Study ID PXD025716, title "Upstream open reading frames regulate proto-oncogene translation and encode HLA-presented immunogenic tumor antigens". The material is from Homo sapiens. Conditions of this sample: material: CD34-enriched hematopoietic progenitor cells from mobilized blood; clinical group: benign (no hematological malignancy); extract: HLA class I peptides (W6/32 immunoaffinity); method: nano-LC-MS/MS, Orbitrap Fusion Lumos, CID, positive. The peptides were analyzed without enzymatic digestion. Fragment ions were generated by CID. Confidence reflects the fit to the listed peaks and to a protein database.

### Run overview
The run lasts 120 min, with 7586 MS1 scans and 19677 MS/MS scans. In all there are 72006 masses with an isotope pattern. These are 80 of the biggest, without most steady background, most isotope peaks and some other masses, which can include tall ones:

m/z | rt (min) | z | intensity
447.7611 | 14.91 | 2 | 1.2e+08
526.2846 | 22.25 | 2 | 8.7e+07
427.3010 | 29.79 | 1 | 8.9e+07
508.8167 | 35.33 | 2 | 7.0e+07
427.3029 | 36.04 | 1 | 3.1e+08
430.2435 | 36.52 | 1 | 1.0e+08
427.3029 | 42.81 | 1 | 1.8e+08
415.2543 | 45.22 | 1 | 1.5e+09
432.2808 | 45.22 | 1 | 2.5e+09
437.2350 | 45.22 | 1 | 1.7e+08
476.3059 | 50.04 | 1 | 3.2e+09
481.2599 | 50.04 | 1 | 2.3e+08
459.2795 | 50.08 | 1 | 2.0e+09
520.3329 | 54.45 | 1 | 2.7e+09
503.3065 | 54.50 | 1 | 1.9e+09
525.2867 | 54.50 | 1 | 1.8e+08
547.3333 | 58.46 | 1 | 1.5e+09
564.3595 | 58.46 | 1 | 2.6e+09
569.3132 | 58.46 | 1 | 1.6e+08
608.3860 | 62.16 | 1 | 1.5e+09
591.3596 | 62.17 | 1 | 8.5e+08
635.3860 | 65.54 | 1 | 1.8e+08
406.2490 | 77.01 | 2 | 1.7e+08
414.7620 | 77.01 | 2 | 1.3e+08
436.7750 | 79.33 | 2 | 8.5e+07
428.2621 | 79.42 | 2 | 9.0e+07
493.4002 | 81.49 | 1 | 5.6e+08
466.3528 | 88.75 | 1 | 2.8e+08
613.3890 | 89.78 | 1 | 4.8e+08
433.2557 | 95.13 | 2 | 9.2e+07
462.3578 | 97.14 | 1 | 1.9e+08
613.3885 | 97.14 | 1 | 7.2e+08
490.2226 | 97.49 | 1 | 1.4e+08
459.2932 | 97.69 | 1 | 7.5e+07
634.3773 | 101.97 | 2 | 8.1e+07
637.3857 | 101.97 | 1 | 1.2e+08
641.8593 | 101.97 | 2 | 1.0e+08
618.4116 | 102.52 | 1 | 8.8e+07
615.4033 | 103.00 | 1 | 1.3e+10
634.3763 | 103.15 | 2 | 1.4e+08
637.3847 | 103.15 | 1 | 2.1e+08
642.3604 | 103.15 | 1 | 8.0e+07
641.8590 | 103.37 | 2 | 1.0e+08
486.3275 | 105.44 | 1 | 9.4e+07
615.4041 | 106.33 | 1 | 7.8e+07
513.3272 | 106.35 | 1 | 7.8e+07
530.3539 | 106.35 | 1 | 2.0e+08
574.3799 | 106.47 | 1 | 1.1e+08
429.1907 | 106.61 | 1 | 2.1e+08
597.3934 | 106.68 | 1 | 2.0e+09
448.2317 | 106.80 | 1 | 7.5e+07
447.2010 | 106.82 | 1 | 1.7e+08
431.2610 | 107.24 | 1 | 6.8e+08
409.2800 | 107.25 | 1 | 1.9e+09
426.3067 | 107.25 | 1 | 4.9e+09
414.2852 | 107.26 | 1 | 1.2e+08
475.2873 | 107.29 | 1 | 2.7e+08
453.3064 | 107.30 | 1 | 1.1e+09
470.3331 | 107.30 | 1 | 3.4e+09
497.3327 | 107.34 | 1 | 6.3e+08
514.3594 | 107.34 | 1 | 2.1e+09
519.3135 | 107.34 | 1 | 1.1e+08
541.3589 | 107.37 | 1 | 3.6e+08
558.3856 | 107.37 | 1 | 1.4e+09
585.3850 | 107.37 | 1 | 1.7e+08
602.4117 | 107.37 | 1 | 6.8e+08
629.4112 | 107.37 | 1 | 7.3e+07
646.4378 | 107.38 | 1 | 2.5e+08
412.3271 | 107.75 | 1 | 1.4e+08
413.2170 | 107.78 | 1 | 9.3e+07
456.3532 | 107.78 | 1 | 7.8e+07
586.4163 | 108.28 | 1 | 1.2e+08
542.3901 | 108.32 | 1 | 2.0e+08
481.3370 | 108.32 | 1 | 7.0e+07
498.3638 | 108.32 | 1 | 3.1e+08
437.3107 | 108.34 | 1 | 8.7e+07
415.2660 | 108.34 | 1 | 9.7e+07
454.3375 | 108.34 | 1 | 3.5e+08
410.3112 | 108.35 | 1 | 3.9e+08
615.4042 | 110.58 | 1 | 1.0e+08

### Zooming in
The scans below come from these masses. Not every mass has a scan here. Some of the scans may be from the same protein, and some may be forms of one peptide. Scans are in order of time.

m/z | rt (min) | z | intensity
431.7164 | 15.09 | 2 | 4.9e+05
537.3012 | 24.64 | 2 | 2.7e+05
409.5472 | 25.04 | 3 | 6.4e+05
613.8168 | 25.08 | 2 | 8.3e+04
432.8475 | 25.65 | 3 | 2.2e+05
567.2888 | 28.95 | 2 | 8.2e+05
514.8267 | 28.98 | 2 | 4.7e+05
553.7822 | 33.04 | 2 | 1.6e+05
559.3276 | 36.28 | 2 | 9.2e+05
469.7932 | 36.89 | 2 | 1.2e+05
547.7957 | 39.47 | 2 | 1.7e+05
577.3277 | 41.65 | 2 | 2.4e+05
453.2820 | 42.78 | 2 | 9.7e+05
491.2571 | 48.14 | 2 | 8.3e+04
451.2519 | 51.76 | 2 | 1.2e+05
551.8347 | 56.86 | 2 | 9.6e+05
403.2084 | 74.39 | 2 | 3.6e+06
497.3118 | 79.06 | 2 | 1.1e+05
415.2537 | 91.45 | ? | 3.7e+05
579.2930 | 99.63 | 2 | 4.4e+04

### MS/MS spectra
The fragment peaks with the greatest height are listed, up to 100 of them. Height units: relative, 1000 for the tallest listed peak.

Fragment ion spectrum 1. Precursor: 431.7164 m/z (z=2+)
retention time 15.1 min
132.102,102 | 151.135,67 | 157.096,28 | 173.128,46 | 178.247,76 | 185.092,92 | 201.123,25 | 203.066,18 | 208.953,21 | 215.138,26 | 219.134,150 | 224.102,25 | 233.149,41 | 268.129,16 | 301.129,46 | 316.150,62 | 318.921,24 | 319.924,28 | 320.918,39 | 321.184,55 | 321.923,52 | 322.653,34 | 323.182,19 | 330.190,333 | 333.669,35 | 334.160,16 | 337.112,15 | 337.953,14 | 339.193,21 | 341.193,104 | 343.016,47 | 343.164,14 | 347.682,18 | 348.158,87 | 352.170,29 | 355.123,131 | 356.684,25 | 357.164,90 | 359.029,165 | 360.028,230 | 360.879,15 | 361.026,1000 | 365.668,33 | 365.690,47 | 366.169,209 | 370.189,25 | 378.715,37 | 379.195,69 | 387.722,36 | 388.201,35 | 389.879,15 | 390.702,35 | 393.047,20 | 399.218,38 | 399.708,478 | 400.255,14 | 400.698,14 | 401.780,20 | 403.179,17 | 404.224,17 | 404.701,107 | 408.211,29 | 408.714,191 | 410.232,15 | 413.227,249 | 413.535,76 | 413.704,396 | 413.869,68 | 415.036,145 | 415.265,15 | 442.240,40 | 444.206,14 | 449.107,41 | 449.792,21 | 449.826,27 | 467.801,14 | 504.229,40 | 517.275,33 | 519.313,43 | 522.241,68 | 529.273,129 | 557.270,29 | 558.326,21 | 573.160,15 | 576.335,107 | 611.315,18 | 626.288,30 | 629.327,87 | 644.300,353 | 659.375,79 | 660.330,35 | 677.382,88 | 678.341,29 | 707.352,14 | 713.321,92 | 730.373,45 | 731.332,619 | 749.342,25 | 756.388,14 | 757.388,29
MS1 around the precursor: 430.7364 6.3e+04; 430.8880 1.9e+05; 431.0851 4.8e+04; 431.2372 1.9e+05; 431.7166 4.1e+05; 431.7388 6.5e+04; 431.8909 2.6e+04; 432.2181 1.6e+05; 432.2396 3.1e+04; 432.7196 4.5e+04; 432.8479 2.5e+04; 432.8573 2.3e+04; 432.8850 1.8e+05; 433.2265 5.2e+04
Peptide call: SPRTSDSL
How sure: very strong
From: Ribosomal protein S6 kinase delta-1 (RPS6KC1, Q96S38)
What each peak is:
132.10 → y1
157.10 → a2
185.09 → b2
201.12 → y2-H2O
219.13 → y2
316.15 → y3-H2O
322.65 → b6²⁺
323.18 → b3-H2O
334.16 → y3
341.19 → b3
357.16 → b7-H2O²⁺
366.17 → b7²⁺
379.20 → y7-H2O²⁺
388.20 → y7²⁺
403.18 → y4-H2O
442.24 → b4
504.23 → y5-H2O
522.24 → y5
529.27 → b5
557.27 → int. PRTSD
626.29 → b6-H2O
644.30 → b6
660.33 → y6-H2O
678.34 → y6
713.32 → b7-H2O
731.33 → b7
757.39 → y7-H2O

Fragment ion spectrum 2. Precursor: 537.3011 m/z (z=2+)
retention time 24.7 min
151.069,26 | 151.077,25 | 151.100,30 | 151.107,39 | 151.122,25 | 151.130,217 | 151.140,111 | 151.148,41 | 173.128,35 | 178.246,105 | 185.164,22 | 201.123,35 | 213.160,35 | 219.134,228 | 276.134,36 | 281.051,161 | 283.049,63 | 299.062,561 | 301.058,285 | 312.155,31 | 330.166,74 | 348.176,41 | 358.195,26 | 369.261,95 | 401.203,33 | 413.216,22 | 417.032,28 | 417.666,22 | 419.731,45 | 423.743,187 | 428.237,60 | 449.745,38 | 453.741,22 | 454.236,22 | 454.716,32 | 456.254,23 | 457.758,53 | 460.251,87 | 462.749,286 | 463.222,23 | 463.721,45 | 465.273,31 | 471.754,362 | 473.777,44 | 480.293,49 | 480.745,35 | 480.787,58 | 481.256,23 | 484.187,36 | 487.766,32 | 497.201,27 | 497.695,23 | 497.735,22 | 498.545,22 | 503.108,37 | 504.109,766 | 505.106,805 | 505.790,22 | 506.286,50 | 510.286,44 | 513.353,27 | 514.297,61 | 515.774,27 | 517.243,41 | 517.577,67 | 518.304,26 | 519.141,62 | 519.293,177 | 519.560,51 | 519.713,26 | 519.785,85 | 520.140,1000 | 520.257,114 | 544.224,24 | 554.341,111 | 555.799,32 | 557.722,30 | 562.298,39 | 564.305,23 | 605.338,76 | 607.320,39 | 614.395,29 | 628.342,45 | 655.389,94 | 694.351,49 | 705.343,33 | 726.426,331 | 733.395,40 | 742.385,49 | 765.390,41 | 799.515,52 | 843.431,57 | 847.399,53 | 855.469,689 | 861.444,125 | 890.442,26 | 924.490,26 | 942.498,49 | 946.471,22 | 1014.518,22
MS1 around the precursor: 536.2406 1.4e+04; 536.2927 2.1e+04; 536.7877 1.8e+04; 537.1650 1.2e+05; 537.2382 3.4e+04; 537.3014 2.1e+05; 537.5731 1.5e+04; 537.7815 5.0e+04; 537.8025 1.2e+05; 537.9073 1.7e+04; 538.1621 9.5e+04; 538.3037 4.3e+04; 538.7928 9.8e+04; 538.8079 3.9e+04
Peptide call: IVRGQTAESL
How sure: very strong
From: NADPH oxidase 2 (CYBB, P04839)
What each peak is:
185.16 → a2
201.12 → y2-H2O
213.16 → b2
219.13 → y2
330.17 → y3-H2O
348.18 → y3
369.26 → b3
401.20 → y4-H2O
428.24 → b8²⁺
462.75 → b9-H2O²⁺
471.75 → b9²⁺
520.26 → y5
554.34 → b5
655.39 → b6
705.34 → y7
726.43 → b7
843.43 → y8-H2O
855.47 → b8
861.44 → y8
924.49 → b9-H2O
942.50 → b9

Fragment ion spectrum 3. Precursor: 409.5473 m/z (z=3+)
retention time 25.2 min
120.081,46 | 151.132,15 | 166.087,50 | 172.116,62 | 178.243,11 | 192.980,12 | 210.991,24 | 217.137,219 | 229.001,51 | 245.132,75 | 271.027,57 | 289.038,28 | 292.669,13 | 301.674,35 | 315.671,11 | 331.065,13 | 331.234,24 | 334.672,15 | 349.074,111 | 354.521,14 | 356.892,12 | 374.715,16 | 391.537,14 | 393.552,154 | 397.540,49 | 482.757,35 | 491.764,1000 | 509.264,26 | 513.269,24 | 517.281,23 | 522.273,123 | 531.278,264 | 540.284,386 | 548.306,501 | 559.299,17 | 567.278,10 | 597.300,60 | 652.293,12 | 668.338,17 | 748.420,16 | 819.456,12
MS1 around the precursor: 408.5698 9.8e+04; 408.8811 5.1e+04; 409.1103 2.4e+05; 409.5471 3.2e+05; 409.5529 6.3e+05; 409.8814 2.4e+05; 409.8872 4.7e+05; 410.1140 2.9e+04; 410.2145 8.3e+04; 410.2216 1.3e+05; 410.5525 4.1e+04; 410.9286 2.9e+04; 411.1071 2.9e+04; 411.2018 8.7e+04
Peptide call: FPRGTASRSTF
How sure: very strong
From: MAP/microtubule affinity-regulating kinase 3 (MARK3, P27448)
What each peak is:
120.08 → F immonium
166.09 → y1
217.14 → a2
245.13 → b2
315.67 → b6²⁺
334.67 → y6²⁺
482.76 → y9-H2O²⁺
522.27 → b10-H2O²⁺
531.28 → b10²⁺
540.28 → y10²⁺
559.30 → b5
597.30 → y5
668.34 → y6

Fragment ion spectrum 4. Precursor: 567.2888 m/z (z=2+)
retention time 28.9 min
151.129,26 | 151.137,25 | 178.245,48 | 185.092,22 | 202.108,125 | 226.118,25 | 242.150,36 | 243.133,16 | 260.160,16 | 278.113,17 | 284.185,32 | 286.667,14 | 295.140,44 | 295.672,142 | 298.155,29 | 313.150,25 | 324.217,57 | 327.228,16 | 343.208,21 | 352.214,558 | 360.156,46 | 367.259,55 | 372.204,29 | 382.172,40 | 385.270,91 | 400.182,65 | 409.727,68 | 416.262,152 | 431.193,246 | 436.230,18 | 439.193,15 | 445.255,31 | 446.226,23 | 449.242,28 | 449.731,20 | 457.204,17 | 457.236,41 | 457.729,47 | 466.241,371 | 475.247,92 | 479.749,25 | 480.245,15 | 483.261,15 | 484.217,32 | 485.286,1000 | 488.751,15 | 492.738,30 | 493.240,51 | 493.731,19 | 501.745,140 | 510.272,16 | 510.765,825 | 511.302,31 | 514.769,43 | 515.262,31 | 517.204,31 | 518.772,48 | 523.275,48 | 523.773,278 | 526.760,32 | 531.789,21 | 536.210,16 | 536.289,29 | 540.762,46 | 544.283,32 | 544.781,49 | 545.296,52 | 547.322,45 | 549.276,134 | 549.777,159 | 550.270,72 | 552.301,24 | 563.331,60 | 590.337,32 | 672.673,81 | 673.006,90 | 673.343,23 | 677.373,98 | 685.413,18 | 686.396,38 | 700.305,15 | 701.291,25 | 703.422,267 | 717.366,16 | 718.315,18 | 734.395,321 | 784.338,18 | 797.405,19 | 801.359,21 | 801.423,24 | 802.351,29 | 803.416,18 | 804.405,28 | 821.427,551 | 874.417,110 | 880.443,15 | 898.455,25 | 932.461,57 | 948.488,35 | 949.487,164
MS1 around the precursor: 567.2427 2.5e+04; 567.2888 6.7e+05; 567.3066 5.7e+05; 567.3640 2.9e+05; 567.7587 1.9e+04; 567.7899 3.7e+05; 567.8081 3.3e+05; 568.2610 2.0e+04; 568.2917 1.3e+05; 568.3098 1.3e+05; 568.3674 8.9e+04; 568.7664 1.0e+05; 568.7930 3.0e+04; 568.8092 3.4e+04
Peptide call: SPQSGNFRQL
How sure: very strong
From: Polyadenylate-binding protein-interacting protein 1 (PAIP1, Q9H074)
What each peak is:
185.09 → b2
242.15 → y2-H2O
243.13 → y2-NH3
260.16 → y2
295.14 → b3-H2O
313.15 → b3
382.17 → b4-H2O
400.18 → b4
416.26 → y3
439.19 → b5-H2O
457.20 → b5
466.24 → y8-H2O²⁺
475.25 → y8²⁺
484.22 → int. PQSGN
492.74 → b9-H2O²⁺
501.75 → b9²⁺
514.77 → y9-H2O²⁺
515.26 → y9-NH3²⁺
523.77 → y9²⁺
563.33 → y4
677.37 → y5
700.31 → b7-H2O
701.29 → b7-NH3
717.37 → y6-NH3
718.32 → b7
734.40 → y6
803.42 → y7-H2O
804.41 → y7-NH3
821.43 → y7
874.42 → b8
932.46 → y8-NH3
949.49 → y8

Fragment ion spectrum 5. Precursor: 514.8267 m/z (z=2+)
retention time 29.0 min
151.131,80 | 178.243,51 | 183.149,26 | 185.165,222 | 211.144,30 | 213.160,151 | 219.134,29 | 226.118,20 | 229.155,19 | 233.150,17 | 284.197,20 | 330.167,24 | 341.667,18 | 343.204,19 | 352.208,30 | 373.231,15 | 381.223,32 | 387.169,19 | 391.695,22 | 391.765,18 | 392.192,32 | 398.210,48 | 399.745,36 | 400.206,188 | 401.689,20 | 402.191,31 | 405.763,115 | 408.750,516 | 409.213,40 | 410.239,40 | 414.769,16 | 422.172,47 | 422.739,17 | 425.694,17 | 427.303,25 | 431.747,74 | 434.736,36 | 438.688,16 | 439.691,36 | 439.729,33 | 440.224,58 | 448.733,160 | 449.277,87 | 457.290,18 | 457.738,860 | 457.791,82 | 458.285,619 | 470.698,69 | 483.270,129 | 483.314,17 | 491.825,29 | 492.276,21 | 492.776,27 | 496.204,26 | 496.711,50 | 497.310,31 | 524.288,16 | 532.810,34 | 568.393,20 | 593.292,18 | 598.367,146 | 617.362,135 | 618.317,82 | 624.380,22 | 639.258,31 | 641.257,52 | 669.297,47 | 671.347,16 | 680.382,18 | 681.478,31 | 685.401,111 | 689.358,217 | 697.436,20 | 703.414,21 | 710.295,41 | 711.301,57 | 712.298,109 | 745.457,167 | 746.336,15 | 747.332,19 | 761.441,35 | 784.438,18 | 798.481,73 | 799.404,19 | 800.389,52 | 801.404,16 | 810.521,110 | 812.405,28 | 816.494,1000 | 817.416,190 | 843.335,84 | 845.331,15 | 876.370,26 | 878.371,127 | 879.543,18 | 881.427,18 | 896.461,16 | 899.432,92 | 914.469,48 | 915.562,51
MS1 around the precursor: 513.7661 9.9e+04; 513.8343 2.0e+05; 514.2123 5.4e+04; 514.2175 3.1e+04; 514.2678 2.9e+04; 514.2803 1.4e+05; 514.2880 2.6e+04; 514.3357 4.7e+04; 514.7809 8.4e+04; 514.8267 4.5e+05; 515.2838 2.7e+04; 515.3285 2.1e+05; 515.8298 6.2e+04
Peptide call: IVAKRLESL
How sure: very strong
From: Protein strawberry notch homolog 2 (SBNO2, Q9Y2G9) (or a close relative)
What each peak is:
185.17 → a2
213.16 → b2
219.13 → y2
284.20 → b3
330.17 → y3-H2O
373.23 → y6²⁺
399.75 → y7-H2O²⁺
405.76 → b7²⁺
408.75 → y7²⁺
449.28 → b8²⁺
458.29 → y8²⁺
568.39 → b5
617.36 → y5
681.48 → b6
745.46 → y6
798.48 → y7-H2O
810.52 → b7
816.49 → y7
879.54 → b8-H2O
915.56 → y8
Likely interfering peptide: LPQANRDTL/2 at m/z 514.28, with b2 211.14, y2 233.15, b4 410.24, y5 618.32, b6 680.38, y6 689.36, y7 817.42, b8 896.46, y8 914.47

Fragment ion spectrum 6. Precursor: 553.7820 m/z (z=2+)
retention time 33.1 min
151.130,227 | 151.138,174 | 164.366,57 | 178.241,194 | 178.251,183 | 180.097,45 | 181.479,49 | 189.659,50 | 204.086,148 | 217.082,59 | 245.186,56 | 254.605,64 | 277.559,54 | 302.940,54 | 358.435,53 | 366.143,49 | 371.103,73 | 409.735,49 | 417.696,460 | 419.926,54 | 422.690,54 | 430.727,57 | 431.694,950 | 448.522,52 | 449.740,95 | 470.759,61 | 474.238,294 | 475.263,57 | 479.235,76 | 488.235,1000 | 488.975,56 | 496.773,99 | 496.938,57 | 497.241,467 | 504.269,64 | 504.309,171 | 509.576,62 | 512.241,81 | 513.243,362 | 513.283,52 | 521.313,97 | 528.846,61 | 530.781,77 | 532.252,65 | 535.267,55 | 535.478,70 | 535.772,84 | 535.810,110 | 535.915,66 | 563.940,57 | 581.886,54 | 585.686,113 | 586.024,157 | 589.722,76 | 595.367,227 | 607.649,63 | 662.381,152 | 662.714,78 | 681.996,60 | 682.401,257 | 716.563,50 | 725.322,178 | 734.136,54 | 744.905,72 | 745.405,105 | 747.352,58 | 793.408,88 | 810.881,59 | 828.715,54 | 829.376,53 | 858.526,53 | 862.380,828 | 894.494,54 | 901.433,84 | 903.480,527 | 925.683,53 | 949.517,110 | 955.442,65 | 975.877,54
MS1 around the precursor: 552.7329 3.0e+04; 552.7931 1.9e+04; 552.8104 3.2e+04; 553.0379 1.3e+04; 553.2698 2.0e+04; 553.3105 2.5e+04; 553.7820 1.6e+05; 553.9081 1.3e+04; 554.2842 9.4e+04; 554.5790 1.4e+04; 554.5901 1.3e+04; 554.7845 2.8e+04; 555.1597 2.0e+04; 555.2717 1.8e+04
Peptide call: [-17.0265]-QPSESGRHLL
How sure: very strong
From: V-type immunoglobulin domain-containing suppressor of T-cell activation (VSIR, Q9H7M9)
What each peak is:
245.19 → y2
422.69 → b8-H2O²⁺
431.69 → b8²⁺
449.74 → y8²⁺
479.24 → b9-H2O²⁺
488.24 → b9²⁺
595.37 → y5
682.40 → y6
725.32 → b7
862.38 → b8

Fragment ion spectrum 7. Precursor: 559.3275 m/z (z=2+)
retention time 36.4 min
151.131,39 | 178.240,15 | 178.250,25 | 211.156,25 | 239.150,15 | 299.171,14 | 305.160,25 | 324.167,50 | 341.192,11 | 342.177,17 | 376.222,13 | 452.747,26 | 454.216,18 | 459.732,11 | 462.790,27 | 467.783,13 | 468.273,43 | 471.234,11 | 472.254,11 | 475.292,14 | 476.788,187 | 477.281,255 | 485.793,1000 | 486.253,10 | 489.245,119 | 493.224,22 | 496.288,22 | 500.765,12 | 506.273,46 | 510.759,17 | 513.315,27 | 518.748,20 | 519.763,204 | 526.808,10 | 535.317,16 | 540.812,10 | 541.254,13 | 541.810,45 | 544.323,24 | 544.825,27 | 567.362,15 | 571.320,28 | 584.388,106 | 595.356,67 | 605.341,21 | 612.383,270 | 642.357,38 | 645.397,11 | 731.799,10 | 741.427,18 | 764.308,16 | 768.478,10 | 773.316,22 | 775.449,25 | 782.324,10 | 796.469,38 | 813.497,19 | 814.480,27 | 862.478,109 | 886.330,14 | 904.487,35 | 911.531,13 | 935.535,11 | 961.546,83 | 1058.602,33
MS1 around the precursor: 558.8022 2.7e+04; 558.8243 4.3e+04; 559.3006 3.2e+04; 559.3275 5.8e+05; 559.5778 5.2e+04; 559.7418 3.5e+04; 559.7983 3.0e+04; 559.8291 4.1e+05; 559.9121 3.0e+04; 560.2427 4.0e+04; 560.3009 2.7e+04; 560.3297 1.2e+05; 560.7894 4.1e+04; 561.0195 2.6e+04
Peptide call: RVSGLVPSRF
How sure: very strong
From: Transmembrane protein 107 (TMEM107, Q6UX40)
What each peak is:
239.15 → b2-NH3
305.16 → y2-NH3
341.19 → int. PSR
467.78 → b9-H2O²⁺
468.27 → b9-NH3²⁺
476.79 → b9²⁺
489.25 → y4-NH3
496.29 → b5-NH3
506.27 → y4
513.32 → b5
584.39 → a6
595.36 → b6-NH3
605.34 → y5
612.38 → b6
768.48 → a8
775.45 → y7
796.47 → b8
862.48 → y8
935.54 → b9-NH3
961.55 → y9

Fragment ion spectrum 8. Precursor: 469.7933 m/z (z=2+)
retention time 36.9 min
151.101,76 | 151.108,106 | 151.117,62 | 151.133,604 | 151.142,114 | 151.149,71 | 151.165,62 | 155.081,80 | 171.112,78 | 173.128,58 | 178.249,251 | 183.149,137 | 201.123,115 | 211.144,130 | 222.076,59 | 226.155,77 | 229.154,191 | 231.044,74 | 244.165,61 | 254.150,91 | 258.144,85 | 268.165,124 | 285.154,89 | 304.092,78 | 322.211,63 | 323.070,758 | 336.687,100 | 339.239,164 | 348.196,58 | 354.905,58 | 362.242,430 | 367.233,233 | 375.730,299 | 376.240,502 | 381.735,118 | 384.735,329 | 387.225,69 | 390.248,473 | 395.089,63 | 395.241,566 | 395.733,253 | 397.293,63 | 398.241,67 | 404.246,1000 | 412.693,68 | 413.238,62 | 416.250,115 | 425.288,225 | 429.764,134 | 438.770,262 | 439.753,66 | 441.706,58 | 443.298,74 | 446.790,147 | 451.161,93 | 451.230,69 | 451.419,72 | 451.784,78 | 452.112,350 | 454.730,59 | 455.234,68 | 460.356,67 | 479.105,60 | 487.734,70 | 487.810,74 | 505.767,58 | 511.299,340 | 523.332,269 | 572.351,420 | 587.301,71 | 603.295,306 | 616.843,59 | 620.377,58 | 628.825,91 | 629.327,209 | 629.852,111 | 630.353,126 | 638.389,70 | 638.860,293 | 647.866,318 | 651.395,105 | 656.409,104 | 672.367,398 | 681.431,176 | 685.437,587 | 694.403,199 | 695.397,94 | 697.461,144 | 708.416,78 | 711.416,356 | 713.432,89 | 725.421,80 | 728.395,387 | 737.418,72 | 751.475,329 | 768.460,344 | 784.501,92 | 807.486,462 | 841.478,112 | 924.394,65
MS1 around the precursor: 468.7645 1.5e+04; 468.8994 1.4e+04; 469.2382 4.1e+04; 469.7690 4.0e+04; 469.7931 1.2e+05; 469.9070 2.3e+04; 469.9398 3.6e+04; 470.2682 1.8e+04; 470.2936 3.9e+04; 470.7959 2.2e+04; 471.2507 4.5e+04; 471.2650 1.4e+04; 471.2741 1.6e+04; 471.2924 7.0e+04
Peptide call: GPVIRQGVL
How sure: very strong
From: Nephrocystin-4 (NPHP4, O75161)
What each peak is:
155.08 → b2
226.16 → a3
254.15 → b3
285.15 → int. QGV
339.24 → a4
367.23 → b4
395.24 → b8-H2O²⁺
395.73 → b8-NH3²⁺
398.24 → y4-H2O
404.25 → b8²⁺
416.25 → y4
523.33 → b5
572.35 → y5
651.40 → b6
685.44 → y6
708.42 → b7
784.50 → y7
807.49 → b8

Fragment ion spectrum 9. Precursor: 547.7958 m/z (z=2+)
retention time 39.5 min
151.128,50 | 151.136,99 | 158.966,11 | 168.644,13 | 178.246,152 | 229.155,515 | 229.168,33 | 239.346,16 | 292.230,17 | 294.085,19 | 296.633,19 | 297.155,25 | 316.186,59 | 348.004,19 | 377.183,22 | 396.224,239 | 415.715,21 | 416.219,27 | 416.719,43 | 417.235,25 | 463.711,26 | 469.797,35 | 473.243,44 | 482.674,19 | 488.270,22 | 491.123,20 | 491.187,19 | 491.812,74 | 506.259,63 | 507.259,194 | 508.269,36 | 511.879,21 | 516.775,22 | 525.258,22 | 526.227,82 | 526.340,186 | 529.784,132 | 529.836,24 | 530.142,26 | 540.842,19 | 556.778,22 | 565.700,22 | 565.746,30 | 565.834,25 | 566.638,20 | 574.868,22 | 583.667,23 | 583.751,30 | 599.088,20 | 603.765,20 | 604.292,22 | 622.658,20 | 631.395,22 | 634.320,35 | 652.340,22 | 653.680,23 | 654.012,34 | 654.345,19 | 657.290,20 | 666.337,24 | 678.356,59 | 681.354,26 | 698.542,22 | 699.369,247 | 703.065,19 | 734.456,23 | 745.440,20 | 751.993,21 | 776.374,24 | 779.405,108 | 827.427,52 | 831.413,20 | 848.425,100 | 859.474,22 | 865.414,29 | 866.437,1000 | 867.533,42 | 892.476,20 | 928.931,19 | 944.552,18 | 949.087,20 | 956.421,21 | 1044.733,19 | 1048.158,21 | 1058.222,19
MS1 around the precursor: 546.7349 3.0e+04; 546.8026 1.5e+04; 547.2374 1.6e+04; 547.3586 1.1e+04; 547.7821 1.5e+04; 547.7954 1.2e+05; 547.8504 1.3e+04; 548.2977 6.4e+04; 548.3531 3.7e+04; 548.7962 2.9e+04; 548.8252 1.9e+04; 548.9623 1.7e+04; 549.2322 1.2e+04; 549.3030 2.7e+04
Peptide call: VPAQPGQTSPL
How sure: very strong
From: Clathrin heavy chain 1 (CLTC, Q00610)
What each peak is:
229.16 → y2
297.16 → int. PAQ
316.19 → y3
396.22 → b4
417.24 → y4
678.36 → b7
681.35 → y7-H2O
699.37 → y7
779.41 → b8
827.43 → y8
848.43 → b9-H2O
866.44 → b9

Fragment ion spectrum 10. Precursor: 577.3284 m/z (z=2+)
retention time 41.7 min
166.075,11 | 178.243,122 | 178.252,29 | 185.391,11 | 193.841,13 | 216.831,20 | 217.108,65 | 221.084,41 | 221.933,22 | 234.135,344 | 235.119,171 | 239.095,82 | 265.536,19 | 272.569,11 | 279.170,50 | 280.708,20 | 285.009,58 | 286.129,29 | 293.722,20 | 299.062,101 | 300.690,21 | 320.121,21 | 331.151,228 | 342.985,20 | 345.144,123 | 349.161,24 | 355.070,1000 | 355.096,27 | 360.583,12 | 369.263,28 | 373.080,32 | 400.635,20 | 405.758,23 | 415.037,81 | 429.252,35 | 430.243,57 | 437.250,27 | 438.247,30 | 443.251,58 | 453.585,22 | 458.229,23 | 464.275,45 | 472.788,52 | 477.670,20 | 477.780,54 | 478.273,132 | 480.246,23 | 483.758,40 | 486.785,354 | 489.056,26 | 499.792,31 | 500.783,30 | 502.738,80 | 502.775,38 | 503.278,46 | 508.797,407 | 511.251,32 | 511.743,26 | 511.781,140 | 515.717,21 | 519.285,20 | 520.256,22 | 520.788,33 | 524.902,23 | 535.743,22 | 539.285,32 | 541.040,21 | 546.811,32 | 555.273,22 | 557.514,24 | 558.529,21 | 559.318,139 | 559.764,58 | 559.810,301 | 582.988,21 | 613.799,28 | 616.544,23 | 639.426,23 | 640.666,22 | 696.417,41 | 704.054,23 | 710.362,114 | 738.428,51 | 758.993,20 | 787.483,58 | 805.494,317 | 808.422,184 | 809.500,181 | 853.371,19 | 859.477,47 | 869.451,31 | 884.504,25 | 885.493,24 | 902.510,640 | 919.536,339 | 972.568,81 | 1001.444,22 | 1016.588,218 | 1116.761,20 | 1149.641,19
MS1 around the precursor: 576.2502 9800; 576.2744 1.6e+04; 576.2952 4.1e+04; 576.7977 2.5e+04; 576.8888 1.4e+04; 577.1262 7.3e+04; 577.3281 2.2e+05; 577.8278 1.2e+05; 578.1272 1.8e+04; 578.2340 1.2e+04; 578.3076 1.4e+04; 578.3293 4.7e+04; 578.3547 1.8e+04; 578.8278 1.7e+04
Peptide call: HPNTRIGVFL
How sure: strong
From: NADPH oxidase 2 (CYBB, P04839)
What each peak is:
217.11 → b2-H2O
235.12 → b2
279.17 → y2
331.15 → b3-H2O
349.16 → b3
438.25 → b8²⁺
499.79 → y9-H2O²⁺
502.78 → b9-H2O²⁺
503.28 → b9-H2O²⁺+i
508.80 → y9²⁺
511.78 → b9²⁺
787.48 → y7-H2O
805.49 → y7
902.51 → y8-NH3
919.54 → y8
1016.59 → y9
Likely interfering peptide: VLRAQQLYY/2 at m/z 577.32, with y2 345.14, b3 369.26, y3 458.23, b6 696.42, b7 809.50, b8 972.57

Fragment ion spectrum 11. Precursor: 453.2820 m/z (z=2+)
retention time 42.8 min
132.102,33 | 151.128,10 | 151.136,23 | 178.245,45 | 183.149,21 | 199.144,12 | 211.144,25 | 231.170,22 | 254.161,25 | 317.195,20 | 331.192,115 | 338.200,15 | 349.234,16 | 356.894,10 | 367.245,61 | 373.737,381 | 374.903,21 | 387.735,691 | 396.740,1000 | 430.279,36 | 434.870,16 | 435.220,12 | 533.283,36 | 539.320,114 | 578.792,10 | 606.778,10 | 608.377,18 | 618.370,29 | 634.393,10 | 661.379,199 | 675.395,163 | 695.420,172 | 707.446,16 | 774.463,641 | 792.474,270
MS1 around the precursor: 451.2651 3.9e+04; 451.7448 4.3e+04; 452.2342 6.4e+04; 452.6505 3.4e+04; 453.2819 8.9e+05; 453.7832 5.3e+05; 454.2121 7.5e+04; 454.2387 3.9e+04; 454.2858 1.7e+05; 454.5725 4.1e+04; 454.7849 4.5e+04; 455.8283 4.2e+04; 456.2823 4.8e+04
Peptide call: IPRPPGGVL
How sure: moderate
Other contenders: LPRPPNVL (very weak)
The evidence is split between these peptides.
From: Tyrosine-protein phosphatase non-receptor type 18 (PTPN18, Q99952), if the peptide is right
What each peak is, taking the likeliest candidate:
132.10 → y1
183.15 → a2
211.14 → b2
231.17 → y2
254.16 → int. PR
338.20 → b7²⁺
349.23 → b3-H2O
367.25 → b3
387.74 → b8²⁺
396.74 → y8²⁺
539.32 → y6
618.37 → b6
675.40 → b7
695.42 → y7
774.46 → b8
792.47 → y8

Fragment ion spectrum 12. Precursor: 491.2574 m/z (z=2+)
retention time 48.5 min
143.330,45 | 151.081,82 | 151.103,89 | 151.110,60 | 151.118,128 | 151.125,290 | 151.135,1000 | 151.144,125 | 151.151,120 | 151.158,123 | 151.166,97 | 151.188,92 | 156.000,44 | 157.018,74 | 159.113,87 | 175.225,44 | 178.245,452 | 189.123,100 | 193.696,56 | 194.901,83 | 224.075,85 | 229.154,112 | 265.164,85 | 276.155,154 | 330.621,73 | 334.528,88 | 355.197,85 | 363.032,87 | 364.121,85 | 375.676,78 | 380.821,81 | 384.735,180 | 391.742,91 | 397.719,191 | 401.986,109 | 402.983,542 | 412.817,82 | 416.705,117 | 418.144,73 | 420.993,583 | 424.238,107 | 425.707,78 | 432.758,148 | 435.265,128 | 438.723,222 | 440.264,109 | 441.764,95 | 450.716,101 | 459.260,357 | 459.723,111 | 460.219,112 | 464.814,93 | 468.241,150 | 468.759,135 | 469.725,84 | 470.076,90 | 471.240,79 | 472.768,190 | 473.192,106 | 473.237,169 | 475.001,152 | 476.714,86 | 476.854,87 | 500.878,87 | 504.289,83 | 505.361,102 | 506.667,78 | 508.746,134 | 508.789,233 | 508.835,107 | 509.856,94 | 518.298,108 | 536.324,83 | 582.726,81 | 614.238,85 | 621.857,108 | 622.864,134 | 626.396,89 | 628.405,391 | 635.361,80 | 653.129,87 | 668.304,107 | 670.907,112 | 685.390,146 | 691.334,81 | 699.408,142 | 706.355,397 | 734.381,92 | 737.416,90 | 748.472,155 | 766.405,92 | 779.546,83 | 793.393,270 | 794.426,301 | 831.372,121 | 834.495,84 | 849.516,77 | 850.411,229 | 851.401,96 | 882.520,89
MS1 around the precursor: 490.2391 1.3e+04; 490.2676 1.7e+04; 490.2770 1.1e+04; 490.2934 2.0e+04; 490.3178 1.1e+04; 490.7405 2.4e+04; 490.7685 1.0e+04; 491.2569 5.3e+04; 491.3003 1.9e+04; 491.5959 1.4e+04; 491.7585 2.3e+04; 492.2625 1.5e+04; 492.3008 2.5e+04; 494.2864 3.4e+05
Peptide call: M[+15.9949]PKFSVSGL
How sure: strong
From: Neuroblast differentiation-associated protein AHNAK (AHNAK, Q09666)
What each peak is:
189.12 → y2
276.16 → y3
416.71 → b8-H2O²⁺
425.71 → b8²⁺
459.26 → parent-CH4SO²⁺
706.36 → b6
737.42 → y7
793.39 → b7
850.41 → b8

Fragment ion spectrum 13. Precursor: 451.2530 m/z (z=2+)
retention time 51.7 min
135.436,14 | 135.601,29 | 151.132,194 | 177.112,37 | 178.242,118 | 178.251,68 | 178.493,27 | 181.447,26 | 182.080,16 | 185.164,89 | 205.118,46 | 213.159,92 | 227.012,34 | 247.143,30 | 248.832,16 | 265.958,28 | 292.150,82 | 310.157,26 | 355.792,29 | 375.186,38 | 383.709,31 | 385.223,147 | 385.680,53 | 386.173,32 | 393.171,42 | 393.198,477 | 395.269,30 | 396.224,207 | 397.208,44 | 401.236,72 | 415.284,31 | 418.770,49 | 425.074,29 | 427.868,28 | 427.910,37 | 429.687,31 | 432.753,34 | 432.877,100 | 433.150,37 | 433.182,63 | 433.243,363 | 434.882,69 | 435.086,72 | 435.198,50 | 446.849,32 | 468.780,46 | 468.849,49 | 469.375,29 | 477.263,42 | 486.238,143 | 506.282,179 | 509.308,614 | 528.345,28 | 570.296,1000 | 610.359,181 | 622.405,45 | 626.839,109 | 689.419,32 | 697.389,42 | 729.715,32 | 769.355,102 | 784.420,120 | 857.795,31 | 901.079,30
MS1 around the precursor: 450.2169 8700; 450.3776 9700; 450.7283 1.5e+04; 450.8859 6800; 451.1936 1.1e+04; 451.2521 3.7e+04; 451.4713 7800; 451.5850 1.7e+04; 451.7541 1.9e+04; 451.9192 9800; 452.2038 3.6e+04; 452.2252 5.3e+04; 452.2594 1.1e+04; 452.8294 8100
Peptide call: APNILTSSV
How sure: very strong
From: Transcriptional activator Myb (MYB, P10242)
What each peak is:
205.12 → y2
292.15 → y3
375.19 → y4-H2O
393.20 → y4
396.22 → b4
506.28 → y5
509.31 → b5
610.36 → b6
697.39 → b7
784.42 → b8

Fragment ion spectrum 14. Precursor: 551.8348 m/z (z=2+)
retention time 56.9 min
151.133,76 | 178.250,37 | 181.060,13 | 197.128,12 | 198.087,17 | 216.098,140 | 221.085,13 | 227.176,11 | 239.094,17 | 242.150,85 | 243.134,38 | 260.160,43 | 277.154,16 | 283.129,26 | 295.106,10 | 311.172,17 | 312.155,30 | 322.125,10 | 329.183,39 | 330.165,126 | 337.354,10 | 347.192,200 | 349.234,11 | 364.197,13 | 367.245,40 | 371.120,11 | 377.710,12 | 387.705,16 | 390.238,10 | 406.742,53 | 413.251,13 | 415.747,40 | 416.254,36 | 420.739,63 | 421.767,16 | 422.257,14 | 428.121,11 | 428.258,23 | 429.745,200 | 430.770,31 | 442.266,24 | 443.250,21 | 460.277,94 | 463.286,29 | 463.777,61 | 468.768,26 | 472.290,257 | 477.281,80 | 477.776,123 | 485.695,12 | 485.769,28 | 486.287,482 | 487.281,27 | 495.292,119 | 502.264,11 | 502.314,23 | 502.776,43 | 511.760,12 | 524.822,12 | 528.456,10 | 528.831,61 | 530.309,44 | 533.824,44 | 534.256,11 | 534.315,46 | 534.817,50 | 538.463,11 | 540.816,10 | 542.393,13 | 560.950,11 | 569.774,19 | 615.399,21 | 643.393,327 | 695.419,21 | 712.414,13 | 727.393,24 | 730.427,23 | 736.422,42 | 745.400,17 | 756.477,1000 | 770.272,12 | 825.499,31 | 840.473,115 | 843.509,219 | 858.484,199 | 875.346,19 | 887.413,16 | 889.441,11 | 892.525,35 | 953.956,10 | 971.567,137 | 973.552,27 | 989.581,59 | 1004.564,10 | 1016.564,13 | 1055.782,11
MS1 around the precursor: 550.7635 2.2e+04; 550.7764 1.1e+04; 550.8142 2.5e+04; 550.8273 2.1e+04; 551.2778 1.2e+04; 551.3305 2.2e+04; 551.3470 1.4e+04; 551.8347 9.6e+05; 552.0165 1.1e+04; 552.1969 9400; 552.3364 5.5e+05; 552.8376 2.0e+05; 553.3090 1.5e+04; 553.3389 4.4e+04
Peptide call: IPRYIISQL
How sure: very strong
From: Microtubule-associated serine/threonine-protein kinase 4 (MAST4, O15021)
What each peak is:
198.09 → int. SQ-H2O
216.10 → int. SQ
227.18 → int. II
242.15 → y2-H2O
243.13 → y2-NH3
260.16 → y2
277.15 → int. YI
329.18 → y3-H2O
330.17 → y3-NH3
347.19 → y3
349.23 → b3-H2O
367.25 → b3
390.24 → int. YII
413.25 → b7-H2O²⁺
422.26 → b7²⁺
442.27 → y4-H2O
443.25 → y4-NH3
460.28 → y4
477.28 → b8-H2O²⁺
477.78 → b8-NH3²⁺
486.29 → b8²⁺
495.29 → y8²⁺
502.31 → a4
530.31 → b4
615.40 → a5
643.39 → b5
730.43 → int. PRYIIS
736.42 → y6
756.48 → b6
825.50 → b7-H2O
843.51 → b7
892.53 → y7
971.57 → b8
989.58 → y8

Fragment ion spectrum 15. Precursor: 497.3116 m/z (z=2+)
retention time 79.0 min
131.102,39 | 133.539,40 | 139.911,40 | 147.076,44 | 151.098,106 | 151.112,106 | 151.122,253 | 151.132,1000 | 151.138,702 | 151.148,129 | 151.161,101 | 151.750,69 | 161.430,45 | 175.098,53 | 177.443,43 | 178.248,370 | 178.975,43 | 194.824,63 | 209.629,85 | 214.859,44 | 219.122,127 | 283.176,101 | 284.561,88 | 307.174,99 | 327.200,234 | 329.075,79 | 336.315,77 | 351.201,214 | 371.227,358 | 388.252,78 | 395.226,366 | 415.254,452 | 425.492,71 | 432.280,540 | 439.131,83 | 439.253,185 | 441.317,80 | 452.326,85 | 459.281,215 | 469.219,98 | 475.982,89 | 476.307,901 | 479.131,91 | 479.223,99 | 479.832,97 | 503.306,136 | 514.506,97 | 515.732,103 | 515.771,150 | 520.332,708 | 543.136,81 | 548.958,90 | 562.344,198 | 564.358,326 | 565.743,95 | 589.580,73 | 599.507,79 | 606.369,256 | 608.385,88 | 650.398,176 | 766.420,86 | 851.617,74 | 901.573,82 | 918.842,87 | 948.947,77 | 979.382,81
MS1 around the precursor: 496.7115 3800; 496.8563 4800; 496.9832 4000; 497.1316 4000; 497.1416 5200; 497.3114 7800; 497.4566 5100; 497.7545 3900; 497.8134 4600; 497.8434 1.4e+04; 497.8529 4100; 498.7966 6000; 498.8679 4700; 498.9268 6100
Peptide call: no peptide assigned

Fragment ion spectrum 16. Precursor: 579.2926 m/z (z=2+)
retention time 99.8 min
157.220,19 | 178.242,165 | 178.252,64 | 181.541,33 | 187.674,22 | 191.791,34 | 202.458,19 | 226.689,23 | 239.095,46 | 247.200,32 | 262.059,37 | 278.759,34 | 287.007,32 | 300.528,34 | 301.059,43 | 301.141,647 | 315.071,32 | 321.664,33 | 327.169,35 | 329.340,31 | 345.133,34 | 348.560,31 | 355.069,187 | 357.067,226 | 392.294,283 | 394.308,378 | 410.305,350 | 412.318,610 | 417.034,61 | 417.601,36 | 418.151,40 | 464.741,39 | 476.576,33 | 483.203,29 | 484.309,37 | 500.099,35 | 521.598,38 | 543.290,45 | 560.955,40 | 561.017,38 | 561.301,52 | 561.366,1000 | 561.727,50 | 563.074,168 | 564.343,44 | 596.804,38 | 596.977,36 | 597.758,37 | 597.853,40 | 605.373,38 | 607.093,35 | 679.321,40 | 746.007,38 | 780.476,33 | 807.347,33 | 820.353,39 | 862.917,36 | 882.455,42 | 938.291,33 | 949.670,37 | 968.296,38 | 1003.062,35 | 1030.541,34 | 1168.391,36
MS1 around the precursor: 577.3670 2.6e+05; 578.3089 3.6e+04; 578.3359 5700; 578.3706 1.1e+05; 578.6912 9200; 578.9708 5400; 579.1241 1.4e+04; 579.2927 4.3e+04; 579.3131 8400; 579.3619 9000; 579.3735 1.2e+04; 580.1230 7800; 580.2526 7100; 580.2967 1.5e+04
Peptide call: no reliable match

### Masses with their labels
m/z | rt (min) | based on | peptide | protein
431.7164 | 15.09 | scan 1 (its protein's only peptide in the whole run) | SPRTSDSL | RPS6KC1 (rests on one peptide)
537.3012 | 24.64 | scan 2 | IVRGQTAESL | CYBB
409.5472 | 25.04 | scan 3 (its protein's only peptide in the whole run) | FPRGTASRSTF | MARK3 (rests on one peptide)
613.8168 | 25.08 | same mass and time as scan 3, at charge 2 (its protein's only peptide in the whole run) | FPRGTASRSTF | MARK3 (rests on one peptide)
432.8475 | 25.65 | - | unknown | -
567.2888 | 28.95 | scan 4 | SPQSGNFRQL | PAIP1
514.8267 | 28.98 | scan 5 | IVAKRLESL | SBNO2 (or a close relative)
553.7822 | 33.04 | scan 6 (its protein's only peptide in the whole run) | [-17.0265]-QPSESGRHLL | VSIR (rests on one peptide)
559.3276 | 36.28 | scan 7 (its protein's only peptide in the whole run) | RVSGLVPSRF | TMEM107 (rests on one peptide)
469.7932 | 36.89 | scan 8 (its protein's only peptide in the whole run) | GPVIRQGVL | NPHP4 (rests on one peptide)
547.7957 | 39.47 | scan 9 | VPAQPGQTSPL | CLTC
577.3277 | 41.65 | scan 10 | HPNTRIGVFL | CYBB
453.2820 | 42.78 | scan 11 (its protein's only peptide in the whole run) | IPRPPGGVL (uncertain) | PTPN18, if the peptide is right (rests on one peptide)
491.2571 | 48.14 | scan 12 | M[+15.9949]PKFSVSGL | AHNAK
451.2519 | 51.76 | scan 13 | APNILTSSV | MYB
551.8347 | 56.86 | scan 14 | IPRYIISQL | MAST4
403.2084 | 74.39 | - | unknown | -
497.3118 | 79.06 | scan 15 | unknown | -
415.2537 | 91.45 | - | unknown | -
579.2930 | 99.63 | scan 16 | unknown | -

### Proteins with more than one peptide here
- Scans 2 and 10: 2 peptides of NADPH oxidase 2 (CYBB, P04839). These scans cover residues 227-236 and 527-536 of its 570 residues.